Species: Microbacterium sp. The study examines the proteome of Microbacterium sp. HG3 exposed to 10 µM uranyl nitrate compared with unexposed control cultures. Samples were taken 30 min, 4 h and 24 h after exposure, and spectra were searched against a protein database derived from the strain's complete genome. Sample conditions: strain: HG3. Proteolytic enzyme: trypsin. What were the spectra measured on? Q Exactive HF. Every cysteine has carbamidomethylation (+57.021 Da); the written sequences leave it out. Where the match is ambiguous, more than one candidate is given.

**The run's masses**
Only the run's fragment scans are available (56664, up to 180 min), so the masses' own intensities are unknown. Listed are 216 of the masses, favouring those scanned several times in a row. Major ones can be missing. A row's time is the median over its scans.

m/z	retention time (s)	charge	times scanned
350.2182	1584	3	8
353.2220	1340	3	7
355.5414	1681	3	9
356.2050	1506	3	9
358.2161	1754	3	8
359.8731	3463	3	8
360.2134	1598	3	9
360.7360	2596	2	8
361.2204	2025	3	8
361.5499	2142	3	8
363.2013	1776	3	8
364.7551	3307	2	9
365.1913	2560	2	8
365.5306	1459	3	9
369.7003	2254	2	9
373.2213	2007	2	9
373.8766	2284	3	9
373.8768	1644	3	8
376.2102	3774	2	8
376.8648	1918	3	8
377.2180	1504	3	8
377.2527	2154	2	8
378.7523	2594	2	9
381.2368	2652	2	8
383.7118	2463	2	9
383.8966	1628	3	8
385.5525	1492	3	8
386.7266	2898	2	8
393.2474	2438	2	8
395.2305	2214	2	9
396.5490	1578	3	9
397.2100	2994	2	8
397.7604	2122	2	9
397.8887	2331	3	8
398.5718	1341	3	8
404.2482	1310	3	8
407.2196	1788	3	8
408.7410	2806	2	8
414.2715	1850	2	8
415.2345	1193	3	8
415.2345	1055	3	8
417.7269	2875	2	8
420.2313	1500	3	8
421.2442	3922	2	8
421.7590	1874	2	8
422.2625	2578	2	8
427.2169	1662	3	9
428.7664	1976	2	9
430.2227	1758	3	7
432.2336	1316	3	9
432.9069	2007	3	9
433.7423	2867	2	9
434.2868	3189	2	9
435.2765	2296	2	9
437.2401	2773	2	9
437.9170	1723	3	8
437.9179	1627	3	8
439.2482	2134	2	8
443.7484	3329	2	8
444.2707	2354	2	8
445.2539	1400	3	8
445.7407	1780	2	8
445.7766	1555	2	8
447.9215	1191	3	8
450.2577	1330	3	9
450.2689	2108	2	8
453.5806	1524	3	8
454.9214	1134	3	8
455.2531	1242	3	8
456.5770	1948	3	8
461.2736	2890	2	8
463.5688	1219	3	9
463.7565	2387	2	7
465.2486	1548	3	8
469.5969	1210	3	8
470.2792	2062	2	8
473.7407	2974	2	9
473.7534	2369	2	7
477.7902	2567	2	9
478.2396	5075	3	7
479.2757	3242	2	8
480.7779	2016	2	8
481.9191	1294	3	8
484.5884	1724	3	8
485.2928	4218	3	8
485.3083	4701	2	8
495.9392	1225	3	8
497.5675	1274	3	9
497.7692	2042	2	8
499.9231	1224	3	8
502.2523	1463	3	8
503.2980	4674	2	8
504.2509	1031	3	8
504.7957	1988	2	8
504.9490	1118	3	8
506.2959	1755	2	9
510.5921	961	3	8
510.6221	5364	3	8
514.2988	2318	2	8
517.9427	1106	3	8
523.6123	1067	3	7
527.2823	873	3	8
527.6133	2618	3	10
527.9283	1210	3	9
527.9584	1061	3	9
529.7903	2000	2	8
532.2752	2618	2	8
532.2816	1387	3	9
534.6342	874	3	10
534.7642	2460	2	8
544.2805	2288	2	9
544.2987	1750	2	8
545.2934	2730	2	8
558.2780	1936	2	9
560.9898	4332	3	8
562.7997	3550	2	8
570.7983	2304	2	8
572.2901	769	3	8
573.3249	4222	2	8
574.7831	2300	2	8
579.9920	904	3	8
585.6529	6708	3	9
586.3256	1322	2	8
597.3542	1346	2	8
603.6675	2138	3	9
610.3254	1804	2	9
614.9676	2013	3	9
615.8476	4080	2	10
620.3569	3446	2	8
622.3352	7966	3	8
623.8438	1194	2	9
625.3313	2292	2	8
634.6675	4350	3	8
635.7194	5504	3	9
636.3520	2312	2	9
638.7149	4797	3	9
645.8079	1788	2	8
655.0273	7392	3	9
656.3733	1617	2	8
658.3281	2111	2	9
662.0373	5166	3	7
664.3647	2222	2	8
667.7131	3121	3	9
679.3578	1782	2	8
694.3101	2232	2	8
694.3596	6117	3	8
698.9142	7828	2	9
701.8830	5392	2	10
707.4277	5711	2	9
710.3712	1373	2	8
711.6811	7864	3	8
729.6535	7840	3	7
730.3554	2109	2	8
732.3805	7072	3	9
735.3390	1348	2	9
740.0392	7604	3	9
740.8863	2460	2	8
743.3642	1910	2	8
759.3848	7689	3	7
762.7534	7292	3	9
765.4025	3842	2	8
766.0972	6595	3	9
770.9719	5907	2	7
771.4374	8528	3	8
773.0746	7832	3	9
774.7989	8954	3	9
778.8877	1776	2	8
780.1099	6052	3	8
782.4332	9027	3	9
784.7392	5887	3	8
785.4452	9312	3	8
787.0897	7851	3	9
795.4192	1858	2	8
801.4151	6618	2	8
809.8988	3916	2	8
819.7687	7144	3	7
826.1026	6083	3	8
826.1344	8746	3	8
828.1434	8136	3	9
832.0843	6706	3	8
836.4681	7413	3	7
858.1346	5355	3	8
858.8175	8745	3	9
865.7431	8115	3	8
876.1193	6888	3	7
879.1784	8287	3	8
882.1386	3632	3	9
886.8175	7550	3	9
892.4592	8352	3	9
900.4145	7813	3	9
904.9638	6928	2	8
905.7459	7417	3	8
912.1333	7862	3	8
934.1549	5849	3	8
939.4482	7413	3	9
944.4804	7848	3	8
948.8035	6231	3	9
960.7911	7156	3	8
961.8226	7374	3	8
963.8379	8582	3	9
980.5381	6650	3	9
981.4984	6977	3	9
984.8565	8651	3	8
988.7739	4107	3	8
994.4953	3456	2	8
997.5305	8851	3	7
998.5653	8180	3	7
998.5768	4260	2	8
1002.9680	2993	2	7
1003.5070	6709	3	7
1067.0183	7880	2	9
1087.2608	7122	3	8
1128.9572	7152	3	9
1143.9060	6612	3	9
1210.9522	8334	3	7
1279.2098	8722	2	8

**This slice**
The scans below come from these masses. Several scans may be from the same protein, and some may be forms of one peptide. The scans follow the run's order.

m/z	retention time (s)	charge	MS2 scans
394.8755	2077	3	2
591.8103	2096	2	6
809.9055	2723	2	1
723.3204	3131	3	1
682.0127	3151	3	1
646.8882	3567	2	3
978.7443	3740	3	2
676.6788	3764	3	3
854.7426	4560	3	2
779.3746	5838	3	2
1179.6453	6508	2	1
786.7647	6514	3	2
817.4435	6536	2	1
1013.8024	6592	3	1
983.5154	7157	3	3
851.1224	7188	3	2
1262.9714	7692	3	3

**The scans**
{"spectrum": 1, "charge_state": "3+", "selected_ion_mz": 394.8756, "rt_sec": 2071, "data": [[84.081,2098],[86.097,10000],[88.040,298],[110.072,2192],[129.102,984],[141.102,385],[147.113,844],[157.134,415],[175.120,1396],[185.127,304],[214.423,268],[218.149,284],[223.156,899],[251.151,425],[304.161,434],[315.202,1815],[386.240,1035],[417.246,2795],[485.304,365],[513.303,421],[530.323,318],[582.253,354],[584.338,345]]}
Putative peptide: HIDTDAILER - 75%; or HLDTDAILER - 25%
The I/L forms fit the peaks equally well.
Protein: Bifunctional protein FolD (folD, A0AAD3X315, Microbacterium maritypicum)
Explained peaks, taking the likeliest candidate:
- y1 +R, 175.120
- y2 +E, 304.161
- y3 +L, 417.246
- y4 +I, 530.323
- b2 +HI, 251.151
- b5 +DTD, 582.253
- y4-NH3, 513.303
- y5-NH3, 584.338
- a2, 223.156
- internal AI-CO, 157.134
- internal AI, 185.127
- immonium L/I, 86.097
- immonium D, 88.040
- immonium H, 110.072

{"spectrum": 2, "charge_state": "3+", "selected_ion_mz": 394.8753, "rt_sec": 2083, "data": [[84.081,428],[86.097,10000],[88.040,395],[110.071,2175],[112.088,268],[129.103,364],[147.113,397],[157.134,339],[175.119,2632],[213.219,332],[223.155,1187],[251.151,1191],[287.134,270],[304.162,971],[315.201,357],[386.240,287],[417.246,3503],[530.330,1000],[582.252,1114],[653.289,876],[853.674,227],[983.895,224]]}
Putative peptide: HIDTDAILER - 75%; or HLDTDAILER - 25%
The I/L forms fit the peaks equally well.
Protein: Bifunctional protein FolD (folD, A0AAD3X315, Microbacterium maritypicum)
Explained peaks, taking the likeliest candidate:
- y1 +R, 175.119
- y2 +E, 304.162
- y3 +L, 417.246
- y4 +I, 530.330
- b2 +HI, 251.151
- b5 +DTD, 582.252
- b6 +A, 653.289
- y2-NH3, 287.134
- a2, 223.155
- immonium L/I, 86.097
- immonium D, 88.040
- immonium H, 110.071
- immonium R-NH3, 112.088

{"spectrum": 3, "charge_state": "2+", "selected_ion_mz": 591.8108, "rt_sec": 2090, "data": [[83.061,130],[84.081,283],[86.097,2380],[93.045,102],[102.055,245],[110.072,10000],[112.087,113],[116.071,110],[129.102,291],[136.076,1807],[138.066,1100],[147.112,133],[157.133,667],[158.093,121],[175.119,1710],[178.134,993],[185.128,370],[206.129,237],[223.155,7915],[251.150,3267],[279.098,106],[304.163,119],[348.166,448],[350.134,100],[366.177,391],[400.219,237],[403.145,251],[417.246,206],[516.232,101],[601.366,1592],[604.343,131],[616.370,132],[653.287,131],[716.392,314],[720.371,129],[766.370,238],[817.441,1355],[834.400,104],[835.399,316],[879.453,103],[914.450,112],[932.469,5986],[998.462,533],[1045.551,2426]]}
Putative peptide: HIDTDAILER - 75%; or HLDTDAILER - 25%
The I/L forms fit the peaks equally well.
Protein: Bifunctional protein FolD (folD, A0AAD3X315, Microbacterium maritypicum)
Explained peaks, taking the likeliest candidate:
- y1 +R, 175.119
- y2 +E, 304.163
- y3 +L, 417.246
- y5 +AI, 601.366
- y6 +D, 716.392
- y7 +T, 817.441
- y8 +D, 932.469
- y9 +I, 1045.551
- b2 +HI, 251.150
- b3 +D, 366.177
- b6 +TDA, 653.287
- b7 +I, 766.370
- b8 +L, 879.453
- y1-NH3, 158.093
- y3-NH3, 400.219
- y8-H2O, 914.450
- b3-H2O, 348.166
- a2, 223.155
- internal AI-CO, 157.133
- internal AI, 185.128
- internal DTDA, 403.145
- immonium L/I, 86.097
- immonium E, 102.055
- immonium H, 110.072
- immonium R-NH3, 112.087

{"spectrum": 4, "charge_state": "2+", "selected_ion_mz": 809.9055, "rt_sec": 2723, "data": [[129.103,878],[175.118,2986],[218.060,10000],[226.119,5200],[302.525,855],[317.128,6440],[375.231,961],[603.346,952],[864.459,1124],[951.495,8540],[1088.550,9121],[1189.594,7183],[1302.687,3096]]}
Putative peptide: GCVLTHSNFVELSR - 99%
Protein: Acyl-CoA synthetase (PWF71_06360, A0AAJ5VDP3, Microbacterium maritypicum)
Explained peaks:
- y1 +R, 175.118
- y3 +LS, 375.231
- y5 +VE, 603.346
- y7 +NF, 864.459
- y8 +S, 951.495
- y9 +H, 1088.550
- y10 +T, 1189.594
- y11 +L, 1302.687
- b2 +GC, 218.060
- b3 +V, 317.128

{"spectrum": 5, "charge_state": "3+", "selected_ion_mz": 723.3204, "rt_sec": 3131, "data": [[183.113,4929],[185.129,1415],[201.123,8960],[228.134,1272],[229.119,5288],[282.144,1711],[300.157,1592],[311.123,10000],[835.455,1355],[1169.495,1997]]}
Putative peptide: EVAFESGVRHDADTDDLYE - 60%; or anything else - 40%
Protein: HTH cro/C1-type domain-containing protein (MLI01_06390, A0A4Y4B696, Microbacterium maritypicum), if the peptide is right
Explained peaks:
- y2 +YE, 311.123
- b2 +EV, 229.119
- b3 +A, 300.157
- b3-H2O, 282.144
- a2, 201.123

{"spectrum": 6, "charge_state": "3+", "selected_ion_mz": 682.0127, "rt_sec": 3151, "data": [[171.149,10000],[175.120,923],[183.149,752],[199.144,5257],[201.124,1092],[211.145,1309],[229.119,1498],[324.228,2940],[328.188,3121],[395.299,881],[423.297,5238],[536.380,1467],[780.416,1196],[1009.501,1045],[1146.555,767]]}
Putative peptide: VVEVAPGM(ox)VHTEEFTLNR - 90%
Protein: SDR family oxidoreductase (NMQ05_11115, A0ACD4B2B6, Microbacterium maritypicum)
Explained peaks:
- y1 +R, 175.120
- y8, 1009.501
- y9 +H, 1146.555
- b2 +VV, 199.144
- b3 +E, 328.188
- a2, 171.149
- internal VE-CO, 201.124
- internal VE, 229.119

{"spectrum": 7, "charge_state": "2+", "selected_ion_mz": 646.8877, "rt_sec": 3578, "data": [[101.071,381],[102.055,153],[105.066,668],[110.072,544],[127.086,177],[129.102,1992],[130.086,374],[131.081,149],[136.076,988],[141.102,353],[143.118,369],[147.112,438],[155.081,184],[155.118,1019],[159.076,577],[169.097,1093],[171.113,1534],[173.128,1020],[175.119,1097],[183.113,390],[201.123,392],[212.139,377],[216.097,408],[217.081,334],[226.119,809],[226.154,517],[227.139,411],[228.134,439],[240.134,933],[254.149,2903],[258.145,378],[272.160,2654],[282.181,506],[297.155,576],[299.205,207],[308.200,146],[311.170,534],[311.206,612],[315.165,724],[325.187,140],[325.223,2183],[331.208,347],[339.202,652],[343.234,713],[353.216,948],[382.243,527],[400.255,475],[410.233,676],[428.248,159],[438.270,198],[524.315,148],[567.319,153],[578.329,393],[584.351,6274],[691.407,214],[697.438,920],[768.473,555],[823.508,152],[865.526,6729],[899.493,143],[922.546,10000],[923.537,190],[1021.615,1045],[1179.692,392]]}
Putative peptide: IGTVGPALPGVGVR - 99%
Protein: Acyl-CoA synthetase (PWF71_06360, A0AAJ5VDP3, Microbacterium maritypicum)
Explained peaks:
- y1 +R, 175.119
- y3 +GV, 331.208
- y6 +PGV, 584.351
- y7 +L, 697.438
- y8 +A, 768.473
- y9 +P, 865.526
- y10 +G, 922.546
- y11 +V, 1021.615
- y13 +GT, 1179.692
- b2 +IG, 171.113
- b3 +T, 272.160
- b5 +VG, 428.248
- y6-NH3, 567.319
- b3-H2O, 254.149
- b4-H2O, 353.216
- b7-H2O, 578.329
- b8-H2O, 691.407
- a2, 143.118
- a5, 400.255
- internal GP-CO, 127.086
- internal GT-CO, 131.081
- internal PA-CO, 141.102
- internal GP, 155.081
- internal GT, 159.076
- internal PA, 169.097
- internal TV-CO, 173.128
- internal TV-H2O, 183.113
- internal TV, 201.123
- internal GPA, 226.119
- internal GTV-H2O, 240.134
- internal GTV, 258.145
- internal PAL, 282.181
- internal PGVG, 311.170
- internal GTVG, 315.165
- internal VGPA, 325.187
- internal GPAL, 339.202

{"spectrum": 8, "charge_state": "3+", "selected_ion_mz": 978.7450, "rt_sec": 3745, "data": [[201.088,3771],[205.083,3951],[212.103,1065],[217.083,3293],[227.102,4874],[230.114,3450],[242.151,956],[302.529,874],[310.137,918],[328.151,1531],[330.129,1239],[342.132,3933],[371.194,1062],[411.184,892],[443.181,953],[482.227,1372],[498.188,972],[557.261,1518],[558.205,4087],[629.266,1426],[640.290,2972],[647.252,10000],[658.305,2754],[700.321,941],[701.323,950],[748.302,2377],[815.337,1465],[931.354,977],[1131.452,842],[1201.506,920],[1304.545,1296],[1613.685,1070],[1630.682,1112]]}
Putative peptide: GLAEEEADAEDAETQAPETTQTPEDTDA - 85%; or anything else - 15%
Explained peaks:
- y2 +DA, 205.083
- y6, 647.252
- y7 +T, 748.302
- y12, 1304.545
- b3 +GLA, 242.151
- b4 +E, 371.194
- b6 +EE, 629.266
- b7 +A, 700.321
- b8 +D, 815.337
- b12, 1201.506
- b16, 1630.682
- b5-H2O, 482.227
- internal PET, 328.151
- internal AEE, 330.129
- internal PED, 342.132
- internal TPED, 443.181
- internal PETTQ, 557.261
- internal PEDTD, 558.205
- internal PETTQT, 658.305

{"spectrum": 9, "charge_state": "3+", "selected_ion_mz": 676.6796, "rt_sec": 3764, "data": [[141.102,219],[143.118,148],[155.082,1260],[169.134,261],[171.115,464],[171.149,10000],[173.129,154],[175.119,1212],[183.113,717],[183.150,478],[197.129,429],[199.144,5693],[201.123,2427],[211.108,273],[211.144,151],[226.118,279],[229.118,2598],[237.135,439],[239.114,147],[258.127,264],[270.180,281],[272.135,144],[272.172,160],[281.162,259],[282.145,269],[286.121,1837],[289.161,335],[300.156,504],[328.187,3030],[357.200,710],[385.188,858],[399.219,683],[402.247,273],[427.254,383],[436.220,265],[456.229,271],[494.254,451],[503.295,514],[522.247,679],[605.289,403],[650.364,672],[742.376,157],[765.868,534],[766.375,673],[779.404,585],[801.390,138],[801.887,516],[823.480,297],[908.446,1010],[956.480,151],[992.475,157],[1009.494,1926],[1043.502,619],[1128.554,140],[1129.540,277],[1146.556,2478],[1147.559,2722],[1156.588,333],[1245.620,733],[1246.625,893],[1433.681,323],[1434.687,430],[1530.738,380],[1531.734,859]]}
Compared with scan 6, the neutral mass is about 16.00 Da lighter. Recurring here: scan 6's b2, b3, y1, y8 and y9.
Putative peptide: VVEVAPGMVHTEEFTLNR - 99%
Protein: SDR family oxidoreductase (NMQ05_11115, A0ACD4B2B6, Microbacterium maritypicum)
Explained peaks:
- y1 +R, 175.119
- y2 +N, 289.161
- y3 +L, 402.247
- y4 +T, 503.295
- y5 +F, 650.364
- y6 +E, 779.404
- y7 +E, 908.446
- y8 +T, 1009.494
- y9 +H, 1146.556
- y10 +V, 1245.620
- y12 +GM, 1433.681
- y13 +P, 1530.738
- y13^2+, 765.868
- y14^2+ +A, 801.390
- b2 +VV, 199.144
- b3 +E, 328.187
- b4 +V, 427.254
- y2-NH3, 272.135
- y8-NH3, 992.475
- a2, 171.149
- internal PG, 155.082
- internal VE-CO, 201.123
- internal VE-H2O, 211.108
- internal APG, 226.118
- internal VE, 229.118
- internal VH, 237.135
- internal HT, 239.114
- internal EVA-H2O, 282.145
- internal PGM, 286.121
- internal EVA, 300.156
- internal PGMV, 385.188
- internal PGMVH, 522.247
- y13^2+ 13C, 766.375
- y9 13C, 1147.559
- y10 13C, 1246.625
- y12 13C, 1434.687

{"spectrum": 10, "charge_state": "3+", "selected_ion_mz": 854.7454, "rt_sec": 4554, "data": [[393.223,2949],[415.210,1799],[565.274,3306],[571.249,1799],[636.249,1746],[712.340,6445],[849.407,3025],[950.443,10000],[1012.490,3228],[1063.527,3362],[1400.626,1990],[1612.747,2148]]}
Putative peptide: SAFHQVDGAVSDGEVITHFGDAFR - 90%
Explained peaks:
- y3 +AFR, 393.223
- y5 +GD, 565.274
- y6 +F, 712.340
- y7 +H, 849.407
- y8 +T, 950.443
- y9 +I, 1063.527
- b10, 1012.490
- b14, 1400.626
- b16 +VI, 1612.747

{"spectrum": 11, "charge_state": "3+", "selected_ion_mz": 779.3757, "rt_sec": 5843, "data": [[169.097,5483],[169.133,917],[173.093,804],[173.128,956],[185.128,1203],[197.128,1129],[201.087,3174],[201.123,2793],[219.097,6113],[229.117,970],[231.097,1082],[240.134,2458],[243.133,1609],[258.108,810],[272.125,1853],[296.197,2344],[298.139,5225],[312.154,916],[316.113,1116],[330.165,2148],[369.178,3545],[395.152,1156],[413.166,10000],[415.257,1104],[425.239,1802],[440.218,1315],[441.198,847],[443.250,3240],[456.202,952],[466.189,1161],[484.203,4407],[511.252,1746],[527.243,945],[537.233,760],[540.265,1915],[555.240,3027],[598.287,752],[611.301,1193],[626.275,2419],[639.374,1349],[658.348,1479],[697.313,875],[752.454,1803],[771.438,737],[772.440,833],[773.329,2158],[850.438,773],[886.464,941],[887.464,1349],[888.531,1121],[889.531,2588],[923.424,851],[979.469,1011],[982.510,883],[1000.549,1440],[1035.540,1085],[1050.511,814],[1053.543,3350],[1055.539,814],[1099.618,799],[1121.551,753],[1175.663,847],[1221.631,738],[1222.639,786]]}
Putative peptide: LSLEPVLDDAPAAEAAPAEDAAAE - 90%
Explained peaks:
- y2 +AE, 219.097
- y8, 773.329
- b2 +LS, 201.123
- b4 +LE, 443.250
- b6 +PV, 639.374
- b7 +L, 752.454
- b9 +DD, 982.510
- b10 +A, 1053.543
- b12 +PA, 1221.631
- y2-H2O, 201.087
- y3-H2O, 272.125
- b3-H2O, 296.197
- b4-H2O, 425.239
- b10-H2O, 1035.540
- a2, 173.128
- a4, 415.257
- internal APA, 240.134
- internal DAA, 258.108
- internal PAE, 298.139
- internal SLE-H2O, 312.154
- internal AED, 316.113
- internal SLE, 330.165
- internal PAAE, 369.178
- internal PAED, 413.166
- internal PAEDA, 484.203
- internal PAAEAA, 511.252
- internal PVLDD, 540.265
- internal PAEDAA, 555.240
- internal PVLDDA, 611.301
- b12 13C, 1222.639

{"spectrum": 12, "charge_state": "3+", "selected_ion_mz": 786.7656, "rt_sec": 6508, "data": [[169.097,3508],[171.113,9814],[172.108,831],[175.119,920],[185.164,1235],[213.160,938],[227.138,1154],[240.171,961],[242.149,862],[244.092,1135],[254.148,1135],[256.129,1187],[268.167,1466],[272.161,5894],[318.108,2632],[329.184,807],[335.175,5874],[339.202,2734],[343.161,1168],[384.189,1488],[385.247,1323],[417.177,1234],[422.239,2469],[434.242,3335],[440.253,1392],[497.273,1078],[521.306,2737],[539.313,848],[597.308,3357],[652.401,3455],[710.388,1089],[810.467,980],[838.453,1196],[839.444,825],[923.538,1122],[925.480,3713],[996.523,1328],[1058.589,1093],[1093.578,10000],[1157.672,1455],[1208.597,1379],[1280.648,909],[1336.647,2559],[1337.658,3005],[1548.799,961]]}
Putative peptide: GITPGIATVLVGADPASQLYVGMK - 99%
Protein: Bifunctional protein FolD (folD, A0AAD3X315, Microbacterium maritypicum)
Explained peaks:
- y3 +GMK, 335.175
- y4 +V, 434.242
- y5 +Y, 597.308
- y6 +L, 710.388
- y7 +Q, 838.453
- y8 +S, 925.480
- y9 +A, 996.523
- y10 +P, 1093.578
- y11 +D, 1208.597
- y13 +GA, 1336.647
- y15 +LV, 1548.799
- b2 +GI, 171.113
- b3 +T, 272.161
- b6 +PGI, 539.313
- b9 +ATV, 810.467
- b10 +L, 923.538
- b3-H2O, 254.148
- b6-H2O, 521.306
- internal PA, 169.097
- internal VL-CO, 185.164
- internal VL, 213.160
- internal QL, 242.149
- internal GAD, 244.092
- internal TPG, 256.129
- internal PGI, 268.167
- internal SQL, 329.184
- internal PGIA, 339.202
- internal VGAD, 343.161
- internal PASQ, 384.189
- internal IATV, 385.247
- internal PGIAT, 440.253
- internal PASQL, 497.273
- y13 13C, 1337.658

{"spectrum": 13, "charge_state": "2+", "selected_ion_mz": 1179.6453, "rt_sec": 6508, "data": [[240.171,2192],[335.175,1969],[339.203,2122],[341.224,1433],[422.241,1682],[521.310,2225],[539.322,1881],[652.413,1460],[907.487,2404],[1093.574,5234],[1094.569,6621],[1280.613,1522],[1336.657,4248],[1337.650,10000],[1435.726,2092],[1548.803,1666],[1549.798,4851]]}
The same neutral mass as scan 12, at another charge and at about the same time. Shared peaks include scan 12's b6, y3, y10, y13 and y15.
Putative peptide: GITPGIATVLVGADPASQLYVGMK - 90%
Protein: Bifunctional protein FolD (folD, A0AAD3X315, Microbacterium maritypicum)
Explained peaks:
- y3 +GMK, 335.175
- y10, 1093.574
- y13 +GAD, 1336.657
- y14 +V, 1435.726
- y15 +L, 1548.803
- b6, 539.322
- b6-H2O, 521.310
- internal PGIA, 339.203
- y10 13C, 1094.569

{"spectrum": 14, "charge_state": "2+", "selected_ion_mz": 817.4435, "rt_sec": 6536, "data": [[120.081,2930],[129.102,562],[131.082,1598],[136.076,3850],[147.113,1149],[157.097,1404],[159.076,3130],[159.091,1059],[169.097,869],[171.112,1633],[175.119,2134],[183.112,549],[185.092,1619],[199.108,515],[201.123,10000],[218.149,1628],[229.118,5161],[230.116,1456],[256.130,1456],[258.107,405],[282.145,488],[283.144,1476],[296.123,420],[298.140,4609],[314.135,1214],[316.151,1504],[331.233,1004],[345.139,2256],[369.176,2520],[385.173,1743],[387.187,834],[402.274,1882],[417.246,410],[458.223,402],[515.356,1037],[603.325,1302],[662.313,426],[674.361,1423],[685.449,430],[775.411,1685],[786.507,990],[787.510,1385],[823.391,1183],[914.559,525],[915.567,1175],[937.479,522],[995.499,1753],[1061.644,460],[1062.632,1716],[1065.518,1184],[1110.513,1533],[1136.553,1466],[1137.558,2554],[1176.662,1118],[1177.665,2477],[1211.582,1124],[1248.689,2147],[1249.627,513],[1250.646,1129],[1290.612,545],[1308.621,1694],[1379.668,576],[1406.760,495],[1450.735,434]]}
Putative peptide: DISAADFQTAVIALAK - 99%
Protein: Acyl-CoA synthetase (PWF71_06360, A0AAJ5VDP3, Microbacterium maritypicum)
Explained peaks:
- y1 +K, 147.113
- y2 +A, 218.149
- y3 +L, 331.233
- y4 +A, 402.274
- y5 +I, 515.356
- y8 +TAV, 786.507
- y9 +Q, 914.559
- y10 +F, 1061.644
- y11 +D, 1176.662
- b2 +DI, 229.118
- b3 +S, 316.151
- b4 +A, 387.187
- b5 +A, 458.223
- y1-H2O, 129.102
- b3-H2O, 298.140
- b4-H2O, 369.176
- a2, 201.123
- internal SAA, 230.116
- internal AAD, 258.107
- internal SAAD, 345.139
- immonium F, 120.081

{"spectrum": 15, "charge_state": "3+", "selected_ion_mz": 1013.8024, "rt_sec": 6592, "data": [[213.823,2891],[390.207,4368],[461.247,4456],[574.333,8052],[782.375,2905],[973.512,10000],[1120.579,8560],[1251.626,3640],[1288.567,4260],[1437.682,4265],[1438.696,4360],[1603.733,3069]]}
Putative peptide: GTDRIEDASVEDWQWMFDANVLASQR - 90%
Protein: SDR family oxidoreductase (NMQ05_11115, A0ACD4B2B6, Microbacterium maritypicum)
Explained peaks:
- y3 +SQR, 390.207
- y4 +A, 461.247
- y5 +L, 574.333
- y9, 973.512
- y10 +F, 1120.579
- y11 +M, 1251.626
- y12 +W, 1437.682
- b12, 1288.567
- y12 13C, 1438.696

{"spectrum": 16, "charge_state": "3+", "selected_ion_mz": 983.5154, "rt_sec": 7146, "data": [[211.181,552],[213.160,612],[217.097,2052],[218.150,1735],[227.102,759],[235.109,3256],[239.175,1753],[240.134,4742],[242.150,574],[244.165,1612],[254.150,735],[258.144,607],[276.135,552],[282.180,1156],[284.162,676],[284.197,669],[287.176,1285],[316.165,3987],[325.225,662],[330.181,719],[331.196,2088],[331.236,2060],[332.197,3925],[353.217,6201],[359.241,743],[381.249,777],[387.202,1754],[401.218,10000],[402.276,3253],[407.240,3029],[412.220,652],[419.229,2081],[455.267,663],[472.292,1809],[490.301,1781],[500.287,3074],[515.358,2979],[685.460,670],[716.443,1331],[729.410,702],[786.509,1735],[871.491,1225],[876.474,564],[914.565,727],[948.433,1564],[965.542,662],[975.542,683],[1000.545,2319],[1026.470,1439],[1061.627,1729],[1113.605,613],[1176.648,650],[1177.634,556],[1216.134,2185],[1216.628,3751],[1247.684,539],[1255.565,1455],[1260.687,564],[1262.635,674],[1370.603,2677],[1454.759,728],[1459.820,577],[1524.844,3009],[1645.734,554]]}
Against scan 14, this peptide measures about 1314.65 Da heavier. Recurring here: scan 14's y2, y3, y4, y5, y8, y9, y10 and y11.
Putative peptide: ALFSVPEGDGWRDISAADFQTAVIALAK - 90%
Protein: Acyl-CoA synthetase (PWF71_06360, A0AAJ5VDP3, Microbacterium maritypicum)
Explained peaks:
- y2 +AK, 218.150
- y3 +L, 331.236
- y4 +A, 402.276
- y5 +I, 515.358
- y7 +AV, 685.460
- y8 +T, 786.509
- y9 +Q, 914.565
- y10 +F, 1061.627
- y11 +D, 1176.648
- y12 +A, 1247.684
- y23^2+, 1216.134
- b3 +ALF, 332.197
- b4 +S, 419.229
- b4-H2O, 401.218
- b5-H2O, 500.287
- internal SVP, 284.162
- internal AVI, 284.197
- y23^2+ 13C, 1216.628

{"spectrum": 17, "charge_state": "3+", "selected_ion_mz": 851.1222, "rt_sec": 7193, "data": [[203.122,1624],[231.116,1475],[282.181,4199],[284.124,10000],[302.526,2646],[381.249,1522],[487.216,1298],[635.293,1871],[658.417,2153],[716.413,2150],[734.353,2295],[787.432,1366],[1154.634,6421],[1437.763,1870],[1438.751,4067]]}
Putative peptide: MVQFEVPAIVPADPDANVADLLVK - 90%
Protein: Acyl-CoA synthetase (PWF71_06360, A0AAJ5VDP3, Microbacterium maritypicum)
Explained peaks:
- y6, 658.417
- y11, 1154.634
- y14 +PAD, 1437.763
- b2 +MV, 231.116
- b5 +QFE, 635.293
- b6 +V, 734.353
- a2, 203.122
- internal PAI, 282.181
- internal PAD, 284.124
- internal VPAI, 381.249

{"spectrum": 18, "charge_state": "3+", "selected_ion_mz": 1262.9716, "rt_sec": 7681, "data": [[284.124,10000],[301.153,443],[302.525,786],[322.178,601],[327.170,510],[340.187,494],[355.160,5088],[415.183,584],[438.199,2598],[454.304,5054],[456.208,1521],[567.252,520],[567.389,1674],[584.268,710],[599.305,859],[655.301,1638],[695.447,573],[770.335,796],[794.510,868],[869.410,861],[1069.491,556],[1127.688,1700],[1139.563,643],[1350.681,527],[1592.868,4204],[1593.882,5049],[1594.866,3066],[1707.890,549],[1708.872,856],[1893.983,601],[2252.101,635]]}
Putative peptide: ELPADATQADVEALIDELNADPACHGYIVQLPLPK - 60%; or anything else - 40%
Protein: Bifunctional protein FolD (folD, A0AAD3X315, Microbacterium maritypicum), if the peptide is right
Explained peaks:
- y4, 454.304
- y5 +L, 567.389
- y6 +Q, 695.447
- y7 +V, 794.510
- y10 +GYI, 1127.688
- y14, 1592.868
- y15 +D, 1707.890
- b3 +ELP, 340.187
- b3-H2O, 322.178
- internal PAD, 284.124
- internal ATQ, 301.153
- internal PADA, 355.160
- internal ADVE, 415.183
- internal PADAT, 456.208
- internal PADATQ, 584.268
- y14 13C, 1593.882

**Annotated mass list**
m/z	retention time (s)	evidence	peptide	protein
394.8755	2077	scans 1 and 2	HIDTDAILER (I or L uncertain)	folD
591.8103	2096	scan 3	HIDTDAILER (I or L uncertain)	folD
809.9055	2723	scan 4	GCVLTHSNFVELSR	Acyl-CoA synthetase (A0AAJ5VDP3)
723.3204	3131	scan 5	EVAFESGVRHDADTDDLYE (uncertain)	HTH cro/C1-type domain-containing protein (A0A4Y4B696), if the peptide is right
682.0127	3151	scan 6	VVEVAPGM(ox)VHTEEFTLNR	SDR family oxidoreductase (A0ACD4B2B6)
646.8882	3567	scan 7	IGTVGPALPGVGVR	Acyl-CoA synthetase (A0AAJ5VDP3)
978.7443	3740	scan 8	GLAEEEADAEDAETQAPETTQTPEDTDA	-
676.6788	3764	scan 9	VVEVAPGMVHTEEFTLNR	SDR family oxidoreductase (A0ACD4B2B6)
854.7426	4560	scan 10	SAFHQVDGAVSDGEVITHFGDAFR	-
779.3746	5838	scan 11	LSLEPVLDDAPAAEAAPAEDAAAE	-
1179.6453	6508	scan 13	GITPGIATVLVGADPASQLYVGMK	folD
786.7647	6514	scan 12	GITPGIATVLVGADPASQLYVGMK	folD
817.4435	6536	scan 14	DISAADFQTAVIALAK	Acyl-CoA synthetase (A0AAJ5VDP3)
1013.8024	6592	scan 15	GTDRIEDASVEDWQWMFDANVLASQR	SDR family oxidoreductase (A0ACD4B2B6)
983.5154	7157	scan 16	ALFSVPEGDGWRDISAADFQTAVIALAK	Acyl-CoA synthetase (A0AAJ5VDP3)
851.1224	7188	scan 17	MVQFEVPAIVPADPDANVADLLVK	Acyl-CoA synthetase (A0AAJ5VDP3)
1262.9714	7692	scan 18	ELPADATQADVEALIDELNADPACHGYIVQLPLPK (uncertain)	folD, if the peptide is right

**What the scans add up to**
- Scans 1, 2, 3, 12 and 13: 2 peptides of Bifunctional protein FolD (folD, A0AAD3X315, Microbacterium maritypicum). These scans cover residues 30-53 and 103-112 of its 292 residues. Scan 18 may belong here too.
- Scans 4, 7, 14, 16 and 17: 5 peptides of Acyl-CoA synthetase (PWF71_06360, A0AAJ5VDP3, Microbacterium maritypicum). These scans cover residues 1-24, 33-60, 195-208 and 393-406 of its 610 residues.
- Scans 6, 9 and 15: 2 peptides of SDR family oxidoreductase (NMQ05_11115, A0ACD4B2B6, Microbacterium maritypicum). These scans cover residues 87-112 and 176-193 of its 260 residues.